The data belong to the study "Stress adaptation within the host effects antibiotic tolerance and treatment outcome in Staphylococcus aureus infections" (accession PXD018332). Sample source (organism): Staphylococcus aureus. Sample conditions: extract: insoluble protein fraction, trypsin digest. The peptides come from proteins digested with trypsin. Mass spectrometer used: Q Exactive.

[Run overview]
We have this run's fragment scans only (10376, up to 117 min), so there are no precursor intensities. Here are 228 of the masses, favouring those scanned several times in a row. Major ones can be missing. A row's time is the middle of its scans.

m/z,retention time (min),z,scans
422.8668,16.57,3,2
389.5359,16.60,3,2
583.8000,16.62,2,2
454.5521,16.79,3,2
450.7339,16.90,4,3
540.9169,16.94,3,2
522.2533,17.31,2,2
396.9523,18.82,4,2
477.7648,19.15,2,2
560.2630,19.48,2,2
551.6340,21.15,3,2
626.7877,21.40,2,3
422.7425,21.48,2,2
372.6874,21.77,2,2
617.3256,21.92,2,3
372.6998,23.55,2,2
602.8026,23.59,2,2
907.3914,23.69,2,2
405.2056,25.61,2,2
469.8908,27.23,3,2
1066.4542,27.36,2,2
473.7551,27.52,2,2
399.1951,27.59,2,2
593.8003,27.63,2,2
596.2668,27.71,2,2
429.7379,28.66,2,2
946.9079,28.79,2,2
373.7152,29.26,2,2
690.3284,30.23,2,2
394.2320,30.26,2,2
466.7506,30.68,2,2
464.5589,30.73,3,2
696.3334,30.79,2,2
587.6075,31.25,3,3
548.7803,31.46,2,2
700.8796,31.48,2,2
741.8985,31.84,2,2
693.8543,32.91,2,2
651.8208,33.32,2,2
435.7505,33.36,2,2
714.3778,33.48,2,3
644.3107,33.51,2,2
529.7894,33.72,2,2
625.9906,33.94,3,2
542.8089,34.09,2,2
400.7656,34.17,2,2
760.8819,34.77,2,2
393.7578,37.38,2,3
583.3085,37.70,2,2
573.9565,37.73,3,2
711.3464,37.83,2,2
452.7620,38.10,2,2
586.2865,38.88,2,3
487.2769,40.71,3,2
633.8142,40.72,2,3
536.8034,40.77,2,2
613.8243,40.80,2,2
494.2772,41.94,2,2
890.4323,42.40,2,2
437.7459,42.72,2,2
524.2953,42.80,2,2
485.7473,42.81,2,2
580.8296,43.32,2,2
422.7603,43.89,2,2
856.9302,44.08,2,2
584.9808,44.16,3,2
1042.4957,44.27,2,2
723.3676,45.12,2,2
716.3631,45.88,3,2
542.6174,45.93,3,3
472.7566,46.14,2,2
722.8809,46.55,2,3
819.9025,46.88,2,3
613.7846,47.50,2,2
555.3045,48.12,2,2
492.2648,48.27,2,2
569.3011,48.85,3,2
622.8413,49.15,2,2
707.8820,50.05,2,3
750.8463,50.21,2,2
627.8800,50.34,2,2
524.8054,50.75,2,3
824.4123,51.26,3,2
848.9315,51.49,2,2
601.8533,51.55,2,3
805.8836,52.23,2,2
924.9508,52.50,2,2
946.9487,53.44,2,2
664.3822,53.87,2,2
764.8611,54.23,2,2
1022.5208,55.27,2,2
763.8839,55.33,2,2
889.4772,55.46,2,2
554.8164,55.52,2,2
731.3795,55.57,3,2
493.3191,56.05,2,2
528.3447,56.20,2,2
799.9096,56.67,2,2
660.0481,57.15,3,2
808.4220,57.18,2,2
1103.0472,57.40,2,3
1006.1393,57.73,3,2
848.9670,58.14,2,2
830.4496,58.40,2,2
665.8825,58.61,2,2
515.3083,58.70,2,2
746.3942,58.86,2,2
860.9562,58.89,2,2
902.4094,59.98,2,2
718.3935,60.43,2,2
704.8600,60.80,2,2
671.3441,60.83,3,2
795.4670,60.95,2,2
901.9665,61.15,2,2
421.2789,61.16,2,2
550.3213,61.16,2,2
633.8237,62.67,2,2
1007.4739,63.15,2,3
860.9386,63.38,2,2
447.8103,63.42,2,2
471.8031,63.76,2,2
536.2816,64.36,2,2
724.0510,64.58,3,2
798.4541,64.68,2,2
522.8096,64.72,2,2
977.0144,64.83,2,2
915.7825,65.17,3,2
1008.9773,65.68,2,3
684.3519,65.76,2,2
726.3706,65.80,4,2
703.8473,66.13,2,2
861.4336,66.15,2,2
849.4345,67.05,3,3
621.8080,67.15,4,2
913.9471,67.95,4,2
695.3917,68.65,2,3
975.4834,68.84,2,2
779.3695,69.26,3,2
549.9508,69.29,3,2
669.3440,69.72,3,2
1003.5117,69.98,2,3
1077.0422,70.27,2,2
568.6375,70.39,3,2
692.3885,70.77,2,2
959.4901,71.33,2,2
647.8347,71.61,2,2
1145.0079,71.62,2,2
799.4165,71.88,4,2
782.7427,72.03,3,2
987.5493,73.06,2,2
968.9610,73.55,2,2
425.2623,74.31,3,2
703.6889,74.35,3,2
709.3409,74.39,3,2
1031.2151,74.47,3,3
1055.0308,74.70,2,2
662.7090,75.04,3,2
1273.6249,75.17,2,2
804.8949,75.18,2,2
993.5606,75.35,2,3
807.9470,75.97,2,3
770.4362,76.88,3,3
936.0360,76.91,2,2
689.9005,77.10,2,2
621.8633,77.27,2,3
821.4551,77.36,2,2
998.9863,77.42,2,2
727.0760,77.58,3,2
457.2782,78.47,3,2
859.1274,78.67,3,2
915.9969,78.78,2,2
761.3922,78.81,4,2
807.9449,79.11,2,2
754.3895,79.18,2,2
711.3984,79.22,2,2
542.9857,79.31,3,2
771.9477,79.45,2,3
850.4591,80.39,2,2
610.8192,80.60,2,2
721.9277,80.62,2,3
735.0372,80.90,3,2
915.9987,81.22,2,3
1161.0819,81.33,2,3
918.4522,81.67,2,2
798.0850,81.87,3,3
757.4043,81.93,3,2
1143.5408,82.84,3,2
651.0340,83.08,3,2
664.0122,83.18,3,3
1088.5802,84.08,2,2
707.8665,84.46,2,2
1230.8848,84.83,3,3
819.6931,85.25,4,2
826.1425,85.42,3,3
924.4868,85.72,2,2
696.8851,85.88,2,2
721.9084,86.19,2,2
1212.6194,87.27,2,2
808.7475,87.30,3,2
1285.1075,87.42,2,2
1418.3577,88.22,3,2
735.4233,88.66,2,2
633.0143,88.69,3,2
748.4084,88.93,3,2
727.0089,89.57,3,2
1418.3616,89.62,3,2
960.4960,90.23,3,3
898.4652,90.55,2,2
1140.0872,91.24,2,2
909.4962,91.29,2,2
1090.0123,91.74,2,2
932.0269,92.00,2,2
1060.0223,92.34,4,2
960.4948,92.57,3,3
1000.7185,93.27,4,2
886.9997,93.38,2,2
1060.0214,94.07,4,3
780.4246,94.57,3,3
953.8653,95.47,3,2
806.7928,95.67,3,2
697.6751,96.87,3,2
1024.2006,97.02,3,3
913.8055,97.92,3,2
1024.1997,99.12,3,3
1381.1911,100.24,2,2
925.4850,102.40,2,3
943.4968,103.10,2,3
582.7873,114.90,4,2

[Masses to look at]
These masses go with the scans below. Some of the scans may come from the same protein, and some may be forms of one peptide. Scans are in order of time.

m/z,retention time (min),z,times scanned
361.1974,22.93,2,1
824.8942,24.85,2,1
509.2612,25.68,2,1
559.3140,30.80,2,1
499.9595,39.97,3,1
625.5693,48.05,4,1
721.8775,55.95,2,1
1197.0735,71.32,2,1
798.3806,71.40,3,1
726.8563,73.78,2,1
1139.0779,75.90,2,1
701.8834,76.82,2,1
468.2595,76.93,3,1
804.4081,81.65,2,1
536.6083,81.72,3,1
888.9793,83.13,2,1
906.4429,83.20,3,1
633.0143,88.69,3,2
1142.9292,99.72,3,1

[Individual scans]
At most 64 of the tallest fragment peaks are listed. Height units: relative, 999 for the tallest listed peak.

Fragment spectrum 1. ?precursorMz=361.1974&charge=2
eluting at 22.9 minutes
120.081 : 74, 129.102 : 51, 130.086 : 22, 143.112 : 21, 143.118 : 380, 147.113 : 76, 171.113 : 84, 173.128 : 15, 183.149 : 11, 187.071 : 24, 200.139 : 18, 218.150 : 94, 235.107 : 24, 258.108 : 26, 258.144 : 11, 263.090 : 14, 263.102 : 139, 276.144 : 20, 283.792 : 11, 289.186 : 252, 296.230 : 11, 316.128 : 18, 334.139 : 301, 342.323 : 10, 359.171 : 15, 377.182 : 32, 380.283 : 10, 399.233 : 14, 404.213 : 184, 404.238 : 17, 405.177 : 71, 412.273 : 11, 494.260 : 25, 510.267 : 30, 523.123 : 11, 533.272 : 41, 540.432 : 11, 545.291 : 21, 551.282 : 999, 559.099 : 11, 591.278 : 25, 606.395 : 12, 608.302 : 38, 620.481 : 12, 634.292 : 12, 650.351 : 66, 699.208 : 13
Assignments:
120.081	imm(F)
129.102	y1-H2O
130.086	y1-NH3
143.118	a2
147.113	y1
171.113	b2
187.071	int. DA
200.139	y2-H2O
218.150	y2
235.107	int. FD-CO
258.108	int. DAA
263.102	int. FD
276.144	y5 2+
289.186	y3
334.139	int. FDA
404.213	y4
405.177	int. FDAA
533.272	y5-H2O
551.282	y5
650.351	y6
Shortlist:
* AVFDAAK - confident, 99%

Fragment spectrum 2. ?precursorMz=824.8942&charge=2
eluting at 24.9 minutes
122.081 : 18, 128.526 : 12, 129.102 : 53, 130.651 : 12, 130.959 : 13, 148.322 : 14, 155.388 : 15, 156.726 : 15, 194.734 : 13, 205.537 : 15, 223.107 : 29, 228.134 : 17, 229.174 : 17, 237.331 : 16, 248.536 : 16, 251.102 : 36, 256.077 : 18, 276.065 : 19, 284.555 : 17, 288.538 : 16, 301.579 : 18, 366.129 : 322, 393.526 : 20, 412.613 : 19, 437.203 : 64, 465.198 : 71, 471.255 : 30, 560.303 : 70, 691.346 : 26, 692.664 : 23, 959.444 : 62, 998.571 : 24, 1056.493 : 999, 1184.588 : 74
Assignments:
223.107	a2
251.102	b2
366.129	b3
437.203	a4
465.198	b4
959.444	y8
1056.493	y9
1184.588	y10
Shortlist:
* SYDVKPPAETEEQR - probable, 90%

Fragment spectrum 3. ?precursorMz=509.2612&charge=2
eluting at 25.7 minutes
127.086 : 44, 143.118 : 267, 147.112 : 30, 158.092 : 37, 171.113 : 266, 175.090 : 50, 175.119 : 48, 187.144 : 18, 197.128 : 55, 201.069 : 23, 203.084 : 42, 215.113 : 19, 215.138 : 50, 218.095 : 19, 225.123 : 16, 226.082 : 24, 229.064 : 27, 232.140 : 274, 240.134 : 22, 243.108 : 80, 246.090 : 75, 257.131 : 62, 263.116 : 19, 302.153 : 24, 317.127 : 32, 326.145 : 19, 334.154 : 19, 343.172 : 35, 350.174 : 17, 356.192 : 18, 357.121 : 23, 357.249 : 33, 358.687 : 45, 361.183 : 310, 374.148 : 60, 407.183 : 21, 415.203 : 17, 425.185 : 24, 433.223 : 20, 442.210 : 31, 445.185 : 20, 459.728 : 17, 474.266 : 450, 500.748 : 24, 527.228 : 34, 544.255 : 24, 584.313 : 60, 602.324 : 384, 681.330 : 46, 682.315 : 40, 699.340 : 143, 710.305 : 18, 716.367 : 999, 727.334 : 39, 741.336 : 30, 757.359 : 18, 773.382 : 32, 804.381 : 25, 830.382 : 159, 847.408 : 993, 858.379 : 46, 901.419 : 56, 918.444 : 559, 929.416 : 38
Assignments:
143.118	a2
158.092	y1-NH3
171.113	b2
175.090	int. AM-CO
175.119	y1
203.084	int. AM
215.113	y2-NH3
218.095	int. MN-CO
232.140	y2
243.108	int. NQ
246.090	int. MN
302.153	b3
317.127	int. AMN
343.172	y3-H2O
350.174	y6-NH3 2+
356.192	int. NQI
358.687	y6 2+
361.183	y3
374.148	int. MNQ
415.203	y7-H2O 2+
445.185	int. AMNQ
459.728	y8 2+
474.266	y4
500.748	p-NH3 2+
527.228	b5-NH3
544.255	b5
584.313	y5-H2O
602.324	y5
699.340	y6-NH3
716.367	y6
830.382	y7-NH3
847.408	y7
901.419	y8-NH3
918.444	y8
Shortlist:
* VAMNQIEGR - confident, 99%

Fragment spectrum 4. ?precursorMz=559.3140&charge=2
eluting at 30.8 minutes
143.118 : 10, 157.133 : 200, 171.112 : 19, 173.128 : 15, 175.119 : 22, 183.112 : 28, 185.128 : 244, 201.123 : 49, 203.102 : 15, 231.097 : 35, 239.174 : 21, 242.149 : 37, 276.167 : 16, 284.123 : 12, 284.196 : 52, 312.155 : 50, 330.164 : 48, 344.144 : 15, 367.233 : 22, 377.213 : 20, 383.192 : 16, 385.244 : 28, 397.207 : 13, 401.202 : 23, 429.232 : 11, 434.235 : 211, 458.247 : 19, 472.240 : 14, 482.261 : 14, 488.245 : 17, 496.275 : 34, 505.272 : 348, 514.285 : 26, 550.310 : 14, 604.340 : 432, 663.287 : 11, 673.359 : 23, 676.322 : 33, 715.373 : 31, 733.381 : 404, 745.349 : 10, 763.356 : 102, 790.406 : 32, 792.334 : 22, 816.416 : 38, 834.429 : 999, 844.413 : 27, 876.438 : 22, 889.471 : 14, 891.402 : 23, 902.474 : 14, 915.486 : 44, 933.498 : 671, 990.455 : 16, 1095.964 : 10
Assignments:
143.118	int. VA-CO
157.133	a2
171.112	int. VA
173.128	int. VT-CO
175.119	y1
183.112	int. VT-H2O
185.128	b2
201.123	int. VT
203.102	int. TT
231.097	int. TE
276.167	y2
284.196	b3
312.155	int. VTE-H2O
330.164	int. VTE
367.233	b4-H2O
377.213	y3
385.244	b4
401.202	int. TEVA
429.232	int. VTEV
434.235	y4
458.247	y9-H2O 2+
488.245	y5-NH3
496.275	b5-H2O
505.272	y5
514.285	b5
550.310	p-H2O 2+
604.340	y6
715.373	y7-H2O
733.381	y7
816.416	y8-H2O
834.429	y8
915.486	y9-H2O
933.498	y9
Shortlist:
* AIVTEVAGTTR - confident, 99%

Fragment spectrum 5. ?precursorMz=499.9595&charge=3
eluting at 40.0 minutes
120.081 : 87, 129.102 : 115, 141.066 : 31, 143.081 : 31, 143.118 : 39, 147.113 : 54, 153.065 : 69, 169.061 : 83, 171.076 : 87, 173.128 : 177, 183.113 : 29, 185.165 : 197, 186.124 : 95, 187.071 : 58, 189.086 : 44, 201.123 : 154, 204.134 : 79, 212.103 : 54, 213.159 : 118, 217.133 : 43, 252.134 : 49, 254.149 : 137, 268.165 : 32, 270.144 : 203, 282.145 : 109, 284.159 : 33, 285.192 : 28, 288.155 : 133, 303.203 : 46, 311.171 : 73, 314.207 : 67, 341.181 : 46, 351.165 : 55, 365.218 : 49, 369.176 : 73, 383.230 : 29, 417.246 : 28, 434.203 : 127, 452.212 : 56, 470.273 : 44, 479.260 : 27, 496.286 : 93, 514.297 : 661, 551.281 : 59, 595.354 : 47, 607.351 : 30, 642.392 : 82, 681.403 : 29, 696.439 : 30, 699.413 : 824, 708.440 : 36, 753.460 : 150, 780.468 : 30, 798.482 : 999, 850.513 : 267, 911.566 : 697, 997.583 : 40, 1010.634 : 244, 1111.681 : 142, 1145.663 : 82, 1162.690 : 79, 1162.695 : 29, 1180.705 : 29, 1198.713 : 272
Assignments:
129.102	y1-H2O
147.113	y1
169.061	b2-H2O
171.076	int. ST-H2O
173.128	int. LS-CO
183.113	int. LS-H2O
185.165	int. VI-CO
186.124	y2-H2O
187.071	b2
189.086	int. ST
201.123	int. LS
204.134	y2
212.103	int. PN
213.159	int. VI
270.144	int. STV-H2O
282.145	b3-H2O
285.192	y3-H2O
288.155	int. STV
303.203	y3
311.171	int. PNV
314.207	int. TVI
369.176	b4-H2O
417.246	y4
514.297	y5
642.392	y6
699.413	y7
798.482	y8
911.566	y9
1010.634	y10
1111.681	y11
1180.705	y12-H2O
1198.713	y12
Shortlist:
* EGLSTVIVGKPNVGK - confident, 99%
Probably co-isolated: FPGLISHVK (2+), giving y4 470.273, y6 696.439, y7 753.460, y8 850.513

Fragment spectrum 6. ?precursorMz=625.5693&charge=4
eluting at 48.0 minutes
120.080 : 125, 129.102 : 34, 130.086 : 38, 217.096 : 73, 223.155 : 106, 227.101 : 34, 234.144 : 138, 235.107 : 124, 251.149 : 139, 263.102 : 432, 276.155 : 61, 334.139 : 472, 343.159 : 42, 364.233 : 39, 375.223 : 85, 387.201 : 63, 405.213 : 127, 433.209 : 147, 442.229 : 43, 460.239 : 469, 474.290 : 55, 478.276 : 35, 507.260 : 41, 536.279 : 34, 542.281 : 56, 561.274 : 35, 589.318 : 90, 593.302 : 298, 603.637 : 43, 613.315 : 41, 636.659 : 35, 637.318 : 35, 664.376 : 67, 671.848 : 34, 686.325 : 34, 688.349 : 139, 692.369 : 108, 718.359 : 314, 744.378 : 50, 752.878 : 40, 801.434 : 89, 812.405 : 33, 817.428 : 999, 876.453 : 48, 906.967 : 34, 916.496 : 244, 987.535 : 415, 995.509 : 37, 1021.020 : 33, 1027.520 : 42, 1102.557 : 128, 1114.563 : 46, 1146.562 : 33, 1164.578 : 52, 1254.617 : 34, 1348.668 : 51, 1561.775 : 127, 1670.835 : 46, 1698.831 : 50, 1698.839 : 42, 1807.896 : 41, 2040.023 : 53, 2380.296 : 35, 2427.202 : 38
Assignments:
129.102	y1-H2O
130.086	y1-NH3
223.155	a2
234.144	y2
251.149	b2
343.159	int. LND
364.233	b3
442.229	y4-H2O
460.239	y4
478.276	b4
507.260	b9 2+
536.279	int. PSHTI
593.302	b5
664.376	a6
688.349	y6
692.369	b6
752.878	b13 2+
801.434	y7
812.405	y14 2+
876.453	b8
995.509	y9
1114.563	b10
1254.617	y11-H2O
1561.775	b14
1670.835	a15
1698.831	b15
1807.896	y16
2040.023	b18
Shortlist:
* HLLNDVPSHTINYGHIIDPESK - confident, 99%

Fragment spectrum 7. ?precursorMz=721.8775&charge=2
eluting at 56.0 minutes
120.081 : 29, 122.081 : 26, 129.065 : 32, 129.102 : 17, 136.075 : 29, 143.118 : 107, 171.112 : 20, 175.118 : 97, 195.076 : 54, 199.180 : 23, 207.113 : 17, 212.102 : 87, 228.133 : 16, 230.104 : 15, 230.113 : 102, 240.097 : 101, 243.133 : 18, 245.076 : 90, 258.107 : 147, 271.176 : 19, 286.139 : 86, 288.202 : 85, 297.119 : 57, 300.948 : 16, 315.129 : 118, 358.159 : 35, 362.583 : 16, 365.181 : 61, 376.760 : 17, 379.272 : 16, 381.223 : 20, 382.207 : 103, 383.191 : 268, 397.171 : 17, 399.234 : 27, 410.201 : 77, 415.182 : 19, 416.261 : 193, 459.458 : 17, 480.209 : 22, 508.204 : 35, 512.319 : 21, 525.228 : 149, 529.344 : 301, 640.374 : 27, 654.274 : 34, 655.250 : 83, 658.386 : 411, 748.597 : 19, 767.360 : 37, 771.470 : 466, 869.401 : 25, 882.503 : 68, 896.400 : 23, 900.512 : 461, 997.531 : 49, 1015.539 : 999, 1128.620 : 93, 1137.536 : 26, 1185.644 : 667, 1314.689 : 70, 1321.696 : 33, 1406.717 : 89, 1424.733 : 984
Assignments:
143.118	int. GI-CO
171.112	int. GI
175.118	y1
230.113	a2
240.097	b2-H2O
243.133	int. EL
245.076	int. DE
258.107	b2
271.176	y2-NH3
286.139	int. GID
288.202	y2
297.119	b3-H2O
315.129	b3
358.159	int. IDE
399.234	y3-NH3
410.201	b4-H2O
415.182	int. EGID
416.261	y3
512.319	y4-NH3
525.228	b5-H2O
529.344	y4
640.374	y5-H2O
654.274	b6-H2O
655.250	b6-NH3
658.386	y5
767.360	b7-H2O
771.470	y6
882.503	y7-H2O
896.400	b8-H2O
900.512	y7
997.531	y8-H2O
1015.539	y8
1128.620	y9
1137.536	b10-H2O
1185.644	y10
1314.689	y11
Shortlist:
* QEGIDELEIQIR - confident, 99%

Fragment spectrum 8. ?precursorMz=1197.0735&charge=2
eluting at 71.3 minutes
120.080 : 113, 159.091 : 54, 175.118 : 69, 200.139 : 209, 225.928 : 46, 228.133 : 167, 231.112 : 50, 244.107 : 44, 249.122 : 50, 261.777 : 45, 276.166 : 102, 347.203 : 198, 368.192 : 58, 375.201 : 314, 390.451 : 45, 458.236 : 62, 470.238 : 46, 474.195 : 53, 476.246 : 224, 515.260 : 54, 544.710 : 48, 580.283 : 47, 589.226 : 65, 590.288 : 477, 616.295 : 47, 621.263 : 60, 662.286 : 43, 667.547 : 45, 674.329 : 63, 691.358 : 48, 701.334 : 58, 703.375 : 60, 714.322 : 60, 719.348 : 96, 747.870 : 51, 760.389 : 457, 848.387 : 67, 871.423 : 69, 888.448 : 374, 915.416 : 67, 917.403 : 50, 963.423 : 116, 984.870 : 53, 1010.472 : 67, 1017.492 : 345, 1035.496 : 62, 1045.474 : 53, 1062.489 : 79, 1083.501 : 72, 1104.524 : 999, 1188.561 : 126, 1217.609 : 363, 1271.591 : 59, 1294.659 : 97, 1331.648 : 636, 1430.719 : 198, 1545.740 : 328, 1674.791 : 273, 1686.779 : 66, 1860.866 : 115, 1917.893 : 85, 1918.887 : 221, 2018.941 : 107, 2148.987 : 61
Assignments:
120.080	imm(F)
159.091	imm(W)
175.118	y1
200.139	a2
228.133	b2
231.112	int. FT-H2O
244.107	int. GW
249.122	int. FT
276.166	y2
347.203	y3
375.201	b3
458.236	b4-H2O
474.195	int. TGWE
476.246	b4
515.260	b5-H2O
590.288	y5
691.358	a6
701.334	b6-H2O
703.375	y6
719.348	b6
760.389	y7
848.387	b7
871.423	y8-NH3
888.448	y8
963.423	b8
1017.492	y9
1062.489	b9
1083.501	y19 2+
1104.524	y10
1188.561	p-NH3 2+
1217.609	y11
1271.591	b11-H2O
1331.648	y12
1430.719	y13
1545.740	y14
1674.791	y15
1860.866	y16
1917.893	b17
2018.941	y18
2148.987	y19-NH3
Shortlist:
* NLFTGWEDVNLSEQGINEATR - confident, 99%

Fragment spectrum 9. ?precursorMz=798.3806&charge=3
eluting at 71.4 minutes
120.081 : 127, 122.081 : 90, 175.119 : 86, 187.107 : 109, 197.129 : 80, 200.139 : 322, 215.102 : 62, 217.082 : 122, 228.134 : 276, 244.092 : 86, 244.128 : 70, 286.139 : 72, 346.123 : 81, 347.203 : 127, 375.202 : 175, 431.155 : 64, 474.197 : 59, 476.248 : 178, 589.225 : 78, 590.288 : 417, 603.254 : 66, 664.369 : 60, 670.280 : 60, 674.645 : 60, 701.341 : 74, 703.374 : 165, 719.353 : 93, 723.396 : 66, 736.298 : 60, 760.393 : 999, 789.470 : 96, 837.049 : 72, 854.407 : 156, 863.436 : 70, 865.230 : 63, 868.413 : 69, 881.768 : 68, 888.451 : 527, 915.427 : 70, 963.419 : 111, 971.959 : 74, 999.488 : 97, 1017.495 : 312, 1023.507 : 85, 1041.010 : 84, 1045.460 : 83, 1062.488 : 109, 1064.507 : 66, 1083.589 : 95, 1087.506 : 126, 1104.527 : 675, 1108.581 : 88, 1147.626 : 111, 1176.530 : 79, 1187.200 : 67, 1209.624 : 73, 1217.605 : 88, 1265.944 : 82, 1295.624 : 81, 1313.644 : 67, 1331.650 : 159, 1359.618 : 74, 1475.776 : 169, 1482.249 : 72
The same neutral mass as scan 8, in a different charge state and at about the same time. Shared peaks include that scan's y5, y6, y7, y8, y9, y10, y11 and y12.
Assignments:
120.081	imm(F)
175.119	y1
187.107	int. DV-CO
200.139	a2
215.102	int. DV
217.082	int. SE
228.134	b2
244.092	int. NE
347.203	y3
375.202	b3
431.155	int. WED
474.197	int. TGWE
476.248	b4
590.288	y5
701.341	b6-H2O
703.374	y6
719.353	b6
760.393	y7
888.451	y8
963.419	b8
999.488	y9-H2O
1017.495	y9
1045.460	b9-NH3
1062.488	b9
1087.506	y10-NH3
1104.527	y10
1176.530	b10
1217.605	y11
1313.644	y12-H2O
1331.650	y12
1359.618	b12-NH3
Shortlist:
* NLFTGWEDVNLSEQGINEATR - confident, 99%

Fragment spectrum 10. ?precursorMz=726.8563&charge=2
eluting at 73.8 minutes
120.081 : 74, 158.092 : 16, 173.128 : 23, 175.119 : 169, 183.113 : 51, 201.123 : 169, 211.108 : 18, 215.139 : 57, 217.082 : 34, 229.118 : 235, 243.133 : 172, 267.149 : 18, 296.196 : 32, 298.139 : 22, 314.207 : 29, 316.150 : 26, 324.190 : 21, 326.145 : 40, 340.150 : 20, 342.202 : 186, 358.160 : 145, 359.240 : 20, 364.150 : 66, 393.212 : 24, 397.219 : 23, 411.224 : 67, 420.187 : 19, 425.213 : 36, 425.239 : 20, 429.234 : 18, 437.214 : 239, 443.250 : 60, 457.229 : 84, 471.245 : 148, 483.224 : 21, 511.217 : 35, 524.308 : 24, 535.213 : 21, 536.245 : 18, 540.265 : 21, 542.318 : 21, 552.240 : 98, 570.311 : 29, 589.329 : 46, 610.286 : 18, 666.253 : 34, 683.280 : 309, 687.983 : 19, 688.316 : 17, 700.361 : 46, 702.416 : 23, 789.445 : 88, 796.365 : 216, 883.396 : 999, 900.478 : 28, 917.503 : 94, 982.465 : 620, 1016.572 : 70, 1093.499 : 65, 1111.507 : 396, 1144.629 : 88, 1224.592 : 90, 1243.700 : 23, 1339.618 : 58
Assignments:
120.081	imm(F)
158.092	y1-NH3
175.119	y1
201.123	a2
211.108	b2-H2O
215.139	int. IE-CO
229.118	b2
243.133	int. IE
298.139	int. EVS-H2O
314.207	a3
316.150	int. EVS
324.190	b3-H2O
340.150	int. DIE-H2O
342.202	b3
358.160	int. DIE
420.187	y3-NH3
429.234	int. IEVS
437.214	y3
443.250	a4
457.229	int. DIEV
471.245	b4
483.224	y8-NH3 2+
535.213	y4-NH3
542.318	a5
552.240	y4
570.311	b5
666.253	y5-NH3
683.280	y5
796.365	y6
883.396	y7
982.465	y8
1093.499	y9-H2O
1111.507	y9
1224.592	y10
1339.618	y11
Shortlist:
* LDIEVSIMDFDR - confident, 99%

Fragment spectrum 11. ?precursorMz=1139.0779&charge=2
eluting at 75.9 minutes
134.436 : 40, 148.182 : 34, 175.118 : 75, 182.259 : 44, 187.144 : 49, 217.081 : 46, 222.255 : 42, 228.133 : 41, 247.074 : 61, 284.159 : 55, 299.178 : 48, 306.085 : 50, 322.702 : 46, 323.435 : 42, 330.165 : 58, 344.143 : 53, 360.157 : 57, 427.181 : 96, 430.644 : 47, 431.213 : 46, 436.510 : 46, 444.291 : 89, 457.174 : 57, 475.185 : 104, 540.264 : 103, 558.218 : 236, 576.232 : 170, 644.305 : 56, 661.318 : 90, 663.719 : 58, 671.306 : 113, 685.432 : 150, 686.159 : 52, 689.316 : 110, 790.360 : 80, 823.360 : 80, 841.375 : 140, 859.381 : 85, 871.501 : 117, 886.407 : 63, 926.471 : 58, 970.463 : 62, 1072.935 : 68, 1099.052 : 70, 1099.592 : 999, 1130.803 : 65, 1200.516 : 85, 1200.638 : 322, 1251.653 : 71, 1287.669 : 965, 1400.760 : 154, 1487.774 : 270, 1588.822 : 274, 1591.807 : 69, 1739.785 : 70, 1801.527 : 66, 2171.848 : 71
Assignments:
175.118	y1
217.081	int. DT
247.074	b2
330.165	int. LDT
344.143	int. DLD
360.157	b3
431.213	int. DTIT
444.291	y4
457.174	b4-H2O
475.185	b4
558.218	b5-H2O
576.232	b5
661.318	a6
671.306	b6-H2O
685.432	y7
689.316	b6
790.360	b7
859.381	b8-H2O
871.501	y9
1099.592	y11
1200.638	y12
1287.669	y13
1400.760	y14
1487.774	y15
1588.822	y16
Shortlist:
* MDLDTITSISTPMGEGAIGIVR - confident, 99%

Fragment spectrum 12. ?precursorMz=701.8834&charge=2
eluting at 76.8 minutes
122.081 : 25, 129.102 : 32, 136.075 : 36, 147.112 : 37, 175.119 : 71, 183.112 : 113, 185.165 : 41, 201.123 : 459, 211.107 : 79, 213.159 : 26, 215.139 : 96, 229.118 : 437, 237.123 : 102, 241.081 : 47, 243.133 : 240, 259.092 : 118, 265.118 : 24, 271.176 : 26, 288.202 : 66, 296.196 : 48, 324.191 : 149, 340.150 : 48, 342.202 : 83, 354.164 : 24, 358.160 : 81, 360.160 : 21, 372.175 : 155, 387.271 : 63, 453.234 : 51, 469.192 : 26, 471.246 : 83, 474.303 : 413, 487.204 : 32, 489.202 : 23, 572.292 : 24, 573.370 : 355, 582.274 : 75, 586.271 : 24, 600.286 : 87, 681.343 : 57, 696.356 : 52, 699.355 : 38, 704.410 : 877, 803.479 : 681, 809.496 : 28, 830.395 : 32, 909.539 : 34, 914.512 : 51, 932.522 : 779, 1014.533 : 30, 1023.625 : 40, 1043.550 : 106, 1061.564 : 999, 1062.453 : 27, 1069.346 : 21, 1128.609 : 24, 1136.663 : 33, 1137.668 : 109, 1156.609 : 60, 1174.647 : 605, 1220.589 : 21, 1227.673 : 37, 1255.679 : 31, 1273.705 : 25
Assignments:
175.119	y1
185.165	int. VI-CO
201.123	a2
211.107	b2-H2O
213.159	int. VI
215.139	int. IE-CO
229.118	b2
241.081	int. EE-H2O
243.133	int. IE
259.092	int. EE
271.176	y2-NH3
288.202	y2
324.191	b3-H2O
340.150	int. EEV-H2O
342.202	b3
354.164	int. IEE-H2O
358.160	int. EEV
360.160	int. EVM
372.175	int. IEE
387.271	y3
453.234	b4-H2O
471.246	b4
474.303	y4
489.202	int. EEVM
572.292	a5
573.370	y5
582.274	b5-H2O
600.286	b5
681.343	b6-H2O
699.355	b6
704.410	y6
803.479	y7
830.395	b7
914.512	y8-H2O
932.522	y8
1043.550	y9-H2O
1061.564	y9
1174.647	y10
1273.705	y11
Shortlist:
* EVIEEVMVSVLR - confident, 99%

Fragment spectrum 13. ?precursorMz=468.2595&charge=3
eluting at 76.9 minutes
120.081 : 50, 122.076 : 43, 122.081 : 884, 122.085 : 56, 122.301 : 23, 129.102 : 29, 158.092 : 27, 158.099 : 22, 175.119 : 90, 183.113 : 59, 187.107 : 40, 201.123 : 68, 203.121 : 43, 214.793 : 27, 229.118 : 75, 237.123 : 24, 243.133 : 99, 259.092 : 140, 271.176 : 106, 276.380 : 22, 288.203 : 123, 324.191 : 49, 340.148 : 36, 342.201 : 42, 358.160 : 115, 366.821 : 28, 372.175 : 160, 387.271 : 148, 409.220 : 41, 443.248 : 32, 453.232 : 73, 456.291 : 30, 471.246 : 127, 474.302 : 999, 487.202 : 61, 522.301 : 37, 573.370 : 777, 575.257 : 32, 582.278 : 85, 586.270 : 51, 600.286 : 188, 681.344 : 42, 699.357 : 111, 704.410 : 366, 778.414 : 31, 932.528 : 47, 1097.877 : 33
Same neutral mass as scan 12, at another charge and at about the same time. Shared peaks include that scan's b6, y1, y2, y3, y4, y5, y6 and y8.
Assignments:
158.092	y1-NH3
175.119	y1
187.107	int. VS
201.123	a2
229.118	b2
243.133	int. IE
259.092	int. EE
271.176	y2-NH3
288.203	y2
324.191	b3-H2O
340.148	int. EEV-H2O
342.201	b3
358.160	int. EEV
372.175	int. IEE
387.271	y3
443.248	a4
453.232	b4-H2O
456.291	y4-H2O
471.246	b4
474.302	y4
573.370	y5
582.278	b5-H2O
600.286	b5
681.344	b6-H2O
699.357	b6
704.410	y6
932.528	y8
Shortlist:
* EVIEEVMVSVLR - confident, 99%

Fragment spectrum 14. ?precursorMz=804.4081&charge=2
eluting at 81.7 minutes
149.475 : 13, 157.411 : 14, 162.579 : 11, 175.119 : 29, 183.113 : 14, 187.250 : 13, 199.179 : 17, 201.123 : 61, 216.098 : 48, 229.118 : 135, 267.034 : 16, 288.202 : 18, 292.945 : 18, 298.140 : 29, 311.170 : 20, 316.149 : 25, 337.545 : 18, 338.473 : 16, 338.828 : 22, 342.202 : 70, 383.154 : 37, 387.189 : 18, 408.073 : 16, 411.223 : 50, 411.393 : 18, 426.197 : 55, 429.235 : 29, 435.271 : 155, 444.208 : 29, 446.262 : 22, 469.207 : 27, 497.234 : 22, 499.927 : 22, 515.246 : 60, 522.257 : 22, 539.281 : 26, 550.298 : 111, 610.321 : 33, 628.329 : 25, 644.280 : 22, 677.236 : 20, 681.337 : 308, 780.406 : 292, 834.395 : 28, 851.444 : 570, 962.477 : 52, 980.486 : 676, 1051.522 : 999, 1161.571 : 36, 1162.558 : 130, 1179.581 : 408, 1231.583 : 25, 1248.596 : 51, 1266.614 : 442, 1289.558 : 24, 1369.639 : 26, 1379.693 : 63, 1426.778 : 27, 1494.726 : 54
Assignments:
175.119	y1
201.123	a2
216.098	int. SQ
229.118	b2
288.202	y2
298.140	int. DLS-H2O
316.149	int. DLS
342.202	b3
411.223	b4-H2O
429.235	b4
435.271	y3
444.208	int. DLSQ
539.281	b5-H2O
550.298	y4
610.321	b6-H2O
628.329	b6
681.337	y5
780.406	y6
851.444	y7
962.477	y8-H2O
980.486	y8
1051.522	y9
1161.571	y10-H2O
1162.558	y10-NH3
1179.581	y10
1248.596	y11-H2O
1266.614	y11
1379.693	y12
1494.726	y13
Shortlist:
* IDLSQAEAVMDFIR - confident, 99%

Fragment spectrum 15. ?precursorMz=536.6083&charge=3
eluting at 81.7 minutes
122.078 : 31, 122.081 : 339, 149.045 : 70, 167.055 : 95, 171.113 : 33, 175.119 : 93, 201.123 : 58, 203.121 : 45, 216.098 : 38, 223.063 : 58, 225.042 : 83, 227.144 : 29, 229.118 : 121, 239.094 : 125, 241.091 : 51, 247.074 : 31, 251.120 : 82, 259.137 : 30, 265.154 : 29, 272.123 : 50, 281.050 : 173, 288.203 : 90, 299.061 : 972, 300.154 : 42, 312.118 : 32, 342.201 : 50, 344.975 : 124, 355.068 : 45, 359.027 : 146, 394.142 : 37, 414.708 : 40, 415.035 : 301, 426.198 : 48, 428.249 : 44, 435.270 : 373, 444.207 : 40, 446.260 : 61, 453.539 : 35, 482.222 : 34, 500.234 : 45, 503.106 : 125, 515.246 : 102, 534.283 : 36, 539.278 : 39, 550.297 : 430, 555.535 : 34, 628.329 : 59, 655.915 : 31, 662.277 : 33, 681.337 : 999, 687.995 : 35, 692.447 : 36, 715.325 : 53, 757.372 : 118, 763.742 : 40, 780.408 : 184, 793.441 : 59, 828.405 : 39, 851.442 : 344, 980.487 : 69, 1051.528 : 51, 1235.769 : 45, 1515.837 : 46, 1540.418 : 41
The same neutral mass as scan 14, in a different charge state and at about the same time. Recurring here: scan 14's y2, y3, y4, y5, y6, y7, y8 and y9.
Assignments:
171.113	int. AV
175.119	y1
201.123	a2
216.098	int. SQ
229.118	b2
247.074	int. MD
272.123	int. AEA
288.203	y2
300.154	int. EAV
342.201	b3
394.142	int. MDF
435.270	y3
444.207	int. DLSQ
539.278	b5-H2O
550.297	y4
628.329	b6
681.337	y5
757.372	b7
780.408	y6
828.405	b8
851.442	y7
980.487	y8
1051.528	y9
Shortlist:
* IDLSQAEAVMDFIR - confident, 99%

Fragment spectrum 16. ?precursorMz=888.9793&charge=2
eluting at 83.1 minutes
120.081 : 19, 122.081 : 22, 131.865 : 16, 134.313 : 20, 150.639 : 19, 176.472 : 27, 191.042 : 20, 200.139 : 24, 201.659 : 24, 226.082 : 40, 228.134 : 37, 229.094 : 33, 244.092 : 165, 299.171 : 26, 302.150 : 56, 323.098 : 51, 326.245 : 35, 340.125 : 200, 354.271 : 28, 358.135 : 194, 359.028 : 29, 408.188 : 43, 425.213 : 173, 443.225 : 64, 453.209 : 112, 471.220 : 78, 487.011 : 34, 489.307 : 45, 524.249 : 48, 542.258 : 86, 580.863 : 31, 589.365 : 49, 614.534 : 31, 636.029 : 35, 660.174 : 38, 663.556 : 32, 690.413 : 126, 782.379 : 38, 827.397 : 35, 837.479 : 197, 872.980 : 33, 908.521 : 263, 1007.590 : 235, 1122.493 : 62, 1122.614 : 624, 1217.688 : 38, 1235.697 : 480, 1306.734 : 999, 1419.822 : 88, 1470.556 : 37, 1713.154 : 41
Assignments:
120.081	imm(F)
200.139	int. NI-CO
226.082	b2-H2O
228.134	int. NI
229.094	int. NN
244.092	b2
299.171	int. NIA
340.125	b3-H2O
358.135	b3
443.225	a4
453.209	b4-H2O
471.220	b4
524.249	b5-H2O
542.258	b5
589.365	y5
690.413	y6
837.479	y7
908.521	y8
1007.590	y9
1122.614	y10
1217.688	y11-H2O
1235.697	y11
1306.734	y12
1419.822	y13
Shortlist:
* ENNIAIDVAFTSLLTR - confident, 99%

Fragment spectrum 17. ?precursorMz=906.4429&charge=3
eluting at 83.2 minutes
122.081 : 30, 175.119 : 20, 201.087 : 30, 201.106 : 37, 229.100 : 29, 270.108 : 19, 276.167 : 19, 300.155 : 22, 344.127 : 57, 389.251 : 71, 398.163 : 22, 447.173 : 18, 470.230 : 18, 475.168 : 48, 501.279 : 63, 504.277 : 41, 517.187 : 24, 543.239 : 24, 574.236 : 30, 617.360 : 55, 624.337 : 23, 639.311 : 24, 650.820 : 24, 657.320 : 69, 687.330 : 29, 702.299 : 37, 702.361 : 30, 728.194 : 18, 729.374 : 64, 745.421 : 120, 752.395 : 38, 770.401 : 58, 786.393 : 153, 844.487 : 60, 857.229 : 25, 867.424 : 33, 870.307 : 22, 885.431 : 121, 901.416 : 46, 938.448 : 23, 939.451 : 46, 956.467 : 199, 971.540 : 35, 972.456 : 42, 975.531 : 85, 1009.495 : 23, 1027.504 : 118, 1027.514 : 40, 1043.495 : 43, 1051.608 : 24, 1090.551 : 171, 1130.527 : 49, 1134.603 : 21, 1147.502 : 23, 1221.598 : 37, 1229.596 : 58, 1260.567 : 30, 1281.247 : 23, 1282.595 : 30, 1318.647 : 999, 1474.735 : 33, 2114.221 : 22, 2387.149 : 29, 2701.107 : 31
Assignments:
175.119	y1
201.087	int. AE
201.106	int. PM-CO
229.100	int. PM
276.167	y2
300.155	int. DAI
344.127	int. PMD
389.251	y3
475.168	int. PMDM
504.277	y4
574.236	int. PMDMV
617.360	y5
639.311	b6-H2O
650.820	y11-H2O 2+
657.320	b6
702.299	int. PMDMVQ
745.421	y6
752.395	b7-H2O
770.401	b7
844.487	y7
867.424	b8-H2O
885.431	b8
938.448	b9-H2O
956.467	b9
975.531	y8
1009.495	b10-H2O
1027.504	b10
1090.551	y9
1221.598	y10
1282.595	b13-H2O
1318.647	y11
1474.735	y13
Shortlist:
* QTIQDAIDAAESGVPMDMVQIDLTR - confident, 99%

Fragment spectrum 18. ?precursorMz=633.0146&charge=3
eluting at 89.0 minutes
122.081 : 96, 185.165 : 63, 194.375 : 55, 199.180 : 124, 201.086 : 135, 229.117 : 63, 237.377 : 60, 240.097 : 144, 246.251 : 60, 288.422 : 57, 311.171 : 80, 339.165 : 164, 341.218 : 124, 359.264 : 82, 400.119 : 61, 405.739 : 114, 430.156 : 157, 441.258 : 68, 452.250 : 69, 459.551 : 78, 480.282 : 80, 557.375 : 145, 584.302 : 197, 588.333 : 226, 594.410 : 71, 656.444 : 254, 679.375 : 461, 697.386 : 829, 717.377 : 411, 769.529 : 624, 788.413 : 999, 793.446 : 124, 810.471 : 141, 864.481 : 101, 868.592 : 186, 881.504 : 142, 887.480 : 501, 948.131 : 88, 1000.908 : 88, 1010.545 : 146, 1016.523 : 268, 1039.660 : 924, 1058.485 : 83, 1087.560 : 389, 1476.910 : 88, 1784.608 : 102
Assignments:
201.086	int. AE
229.117	int. EV
240.097	b2-H2O
339.165	b3-H2O
341.218	int. QVL
359.264	y3
430.156	int. AEND
452.250	b4-H2O
584.302	b5
588.333	y5
679.375	b6-H2O
697.386	b6
717.377	y6
788.413	y7
793.446	b7-NH3
810.471	b7
864.481	b8-NH3
881.504	b8
887.480	y8
1010.545	b9
1016.523	y9
1087.560	y10
Shortlist:
* EQVLNLLAEVAENDIVK - confident, 99%

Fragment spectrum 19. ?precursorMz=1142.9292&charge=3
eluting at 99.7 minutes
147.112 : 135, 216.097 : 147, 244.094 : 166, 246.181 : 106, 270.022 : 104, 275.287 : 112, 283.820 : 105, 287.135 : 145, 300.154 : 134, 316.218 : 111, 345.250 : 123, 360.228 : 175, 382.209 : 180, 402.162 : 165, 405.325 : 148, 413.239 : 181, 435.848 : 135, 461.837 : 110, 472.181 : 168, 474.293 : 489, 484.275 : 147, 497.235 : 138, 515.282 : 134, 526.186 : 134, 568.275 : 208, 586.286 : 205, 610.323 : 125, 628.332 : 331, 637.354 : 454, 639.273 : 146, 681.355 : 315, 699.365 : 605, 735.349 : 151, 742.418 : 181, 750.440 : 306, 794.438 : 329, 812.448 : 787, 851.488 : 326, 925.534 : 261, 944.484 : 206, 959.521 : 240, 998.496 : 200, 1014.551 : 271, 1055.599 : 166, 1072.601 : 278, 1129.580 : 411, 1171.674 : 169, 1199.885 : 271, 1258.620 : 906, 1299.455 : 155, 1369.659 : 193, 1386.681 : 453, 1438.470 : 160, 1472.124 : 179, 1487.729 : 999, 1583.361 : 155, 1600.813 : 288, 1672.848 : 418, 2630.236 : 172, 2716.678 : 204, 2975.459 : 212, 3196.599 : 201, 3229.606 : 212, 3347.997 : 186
Assignments:
147.112	y1
216.097	int. SQ
244.094	int. NE
246.181	y2
287.135	int. SQA
300.154	int. ADL
345.250	y3
360.228	int. LFV
382.209	b4-H2O
402.162	int. SQAD
413.239	int. ADLI
472.181	int. NNNE
474.293	y4
568.275	b6-H2O
586.286	b6
637.354	y5
681.355	b7-H2O
699.365	b7
750.440	y6
794.438	b8-H2O
812.448	b8
851.488	y7
925.534	b9
1014.551	y8
1072.601	b10
1129.580	y9
1171.674	b11
1258.620	y10
1369.659	y11-NH3
1386.681	y11
1487.729	y12
1600.813	y13
Shortlist:
* ALSQADLILFVLNNNEALTQEDYTLYEVVK - confident, 99%

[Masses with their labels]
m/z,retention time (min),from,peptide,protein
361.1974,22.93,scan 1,AVFDAAK,Glucokinase (A0A6B0CAW9)
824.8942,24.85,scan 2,SYDVKPPAETEEQR,gpmA
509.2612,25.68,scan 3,VAMNQIEGR,mnmE
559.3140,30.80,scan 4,AIVTEVAGTTR,mnmE
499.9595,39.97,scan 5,EGLSTVIVGKPNVGK,mnmE
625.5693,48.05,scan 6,HLLNDVPSHTINYGHIIDPESK,mnmE
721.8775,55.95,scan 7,QEGIDELEIQIR,mnmE
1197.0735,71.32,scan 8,NLFTGWEDVNLSEQGINEATR,gpmA
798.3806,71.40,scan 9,NLFTGWEDVNLSEQGINEATR,gpmA
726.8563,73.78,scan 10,LDIEVSIMDFDR,dltC
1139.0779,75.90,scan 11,MDLDTITSISTPMGEGAIGIVR,mnmE
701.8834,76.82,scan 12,EVIEEVMVSVLR,a variant or close relative of mnmE
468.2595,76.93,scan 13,EVIEEVMVSVLR,a variant or close relative of mnmE
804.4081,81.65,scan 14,IDLSQAEAVMDFIR,mnmE
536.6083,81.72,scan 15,IDLSQAEAVMDFIR,mnmE
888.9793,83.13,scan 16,ENNIAIDVAFTSLLTR,gpmA
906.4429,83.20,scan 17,QTIQDAIDAAESGVPMDMVQIDLTR,mnmE
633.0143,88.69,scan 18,EQVLNLLAEVAENDIVK,dltC
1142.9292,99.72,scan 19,ALSQADLILFVLNNNEALTQEDYTLYEVVK,mnmE

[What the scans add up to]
- Scans 2, 8, 9 and 16: 3 peptides of 2,3-bisphosphoglycerate-dependent phosphoglycerate mutase (gpmA, P65708). These scans cover residues 18-38, 45-60 and 116-129 of its 228 residues.
- Scans 3, 4, 5, 6, 7, 11, 12, 13, 14, 15, 17 and 19: 10 peptides of tRNA modification GTPase MnmE (mnmE, Q931E1) or of its close relatives.
- Scans 10 and 18: 2 peptides of D-alanyl carrier protein (dltC, P0C426). These scans cover residues 5-21 and 50-61 of its 78 residues.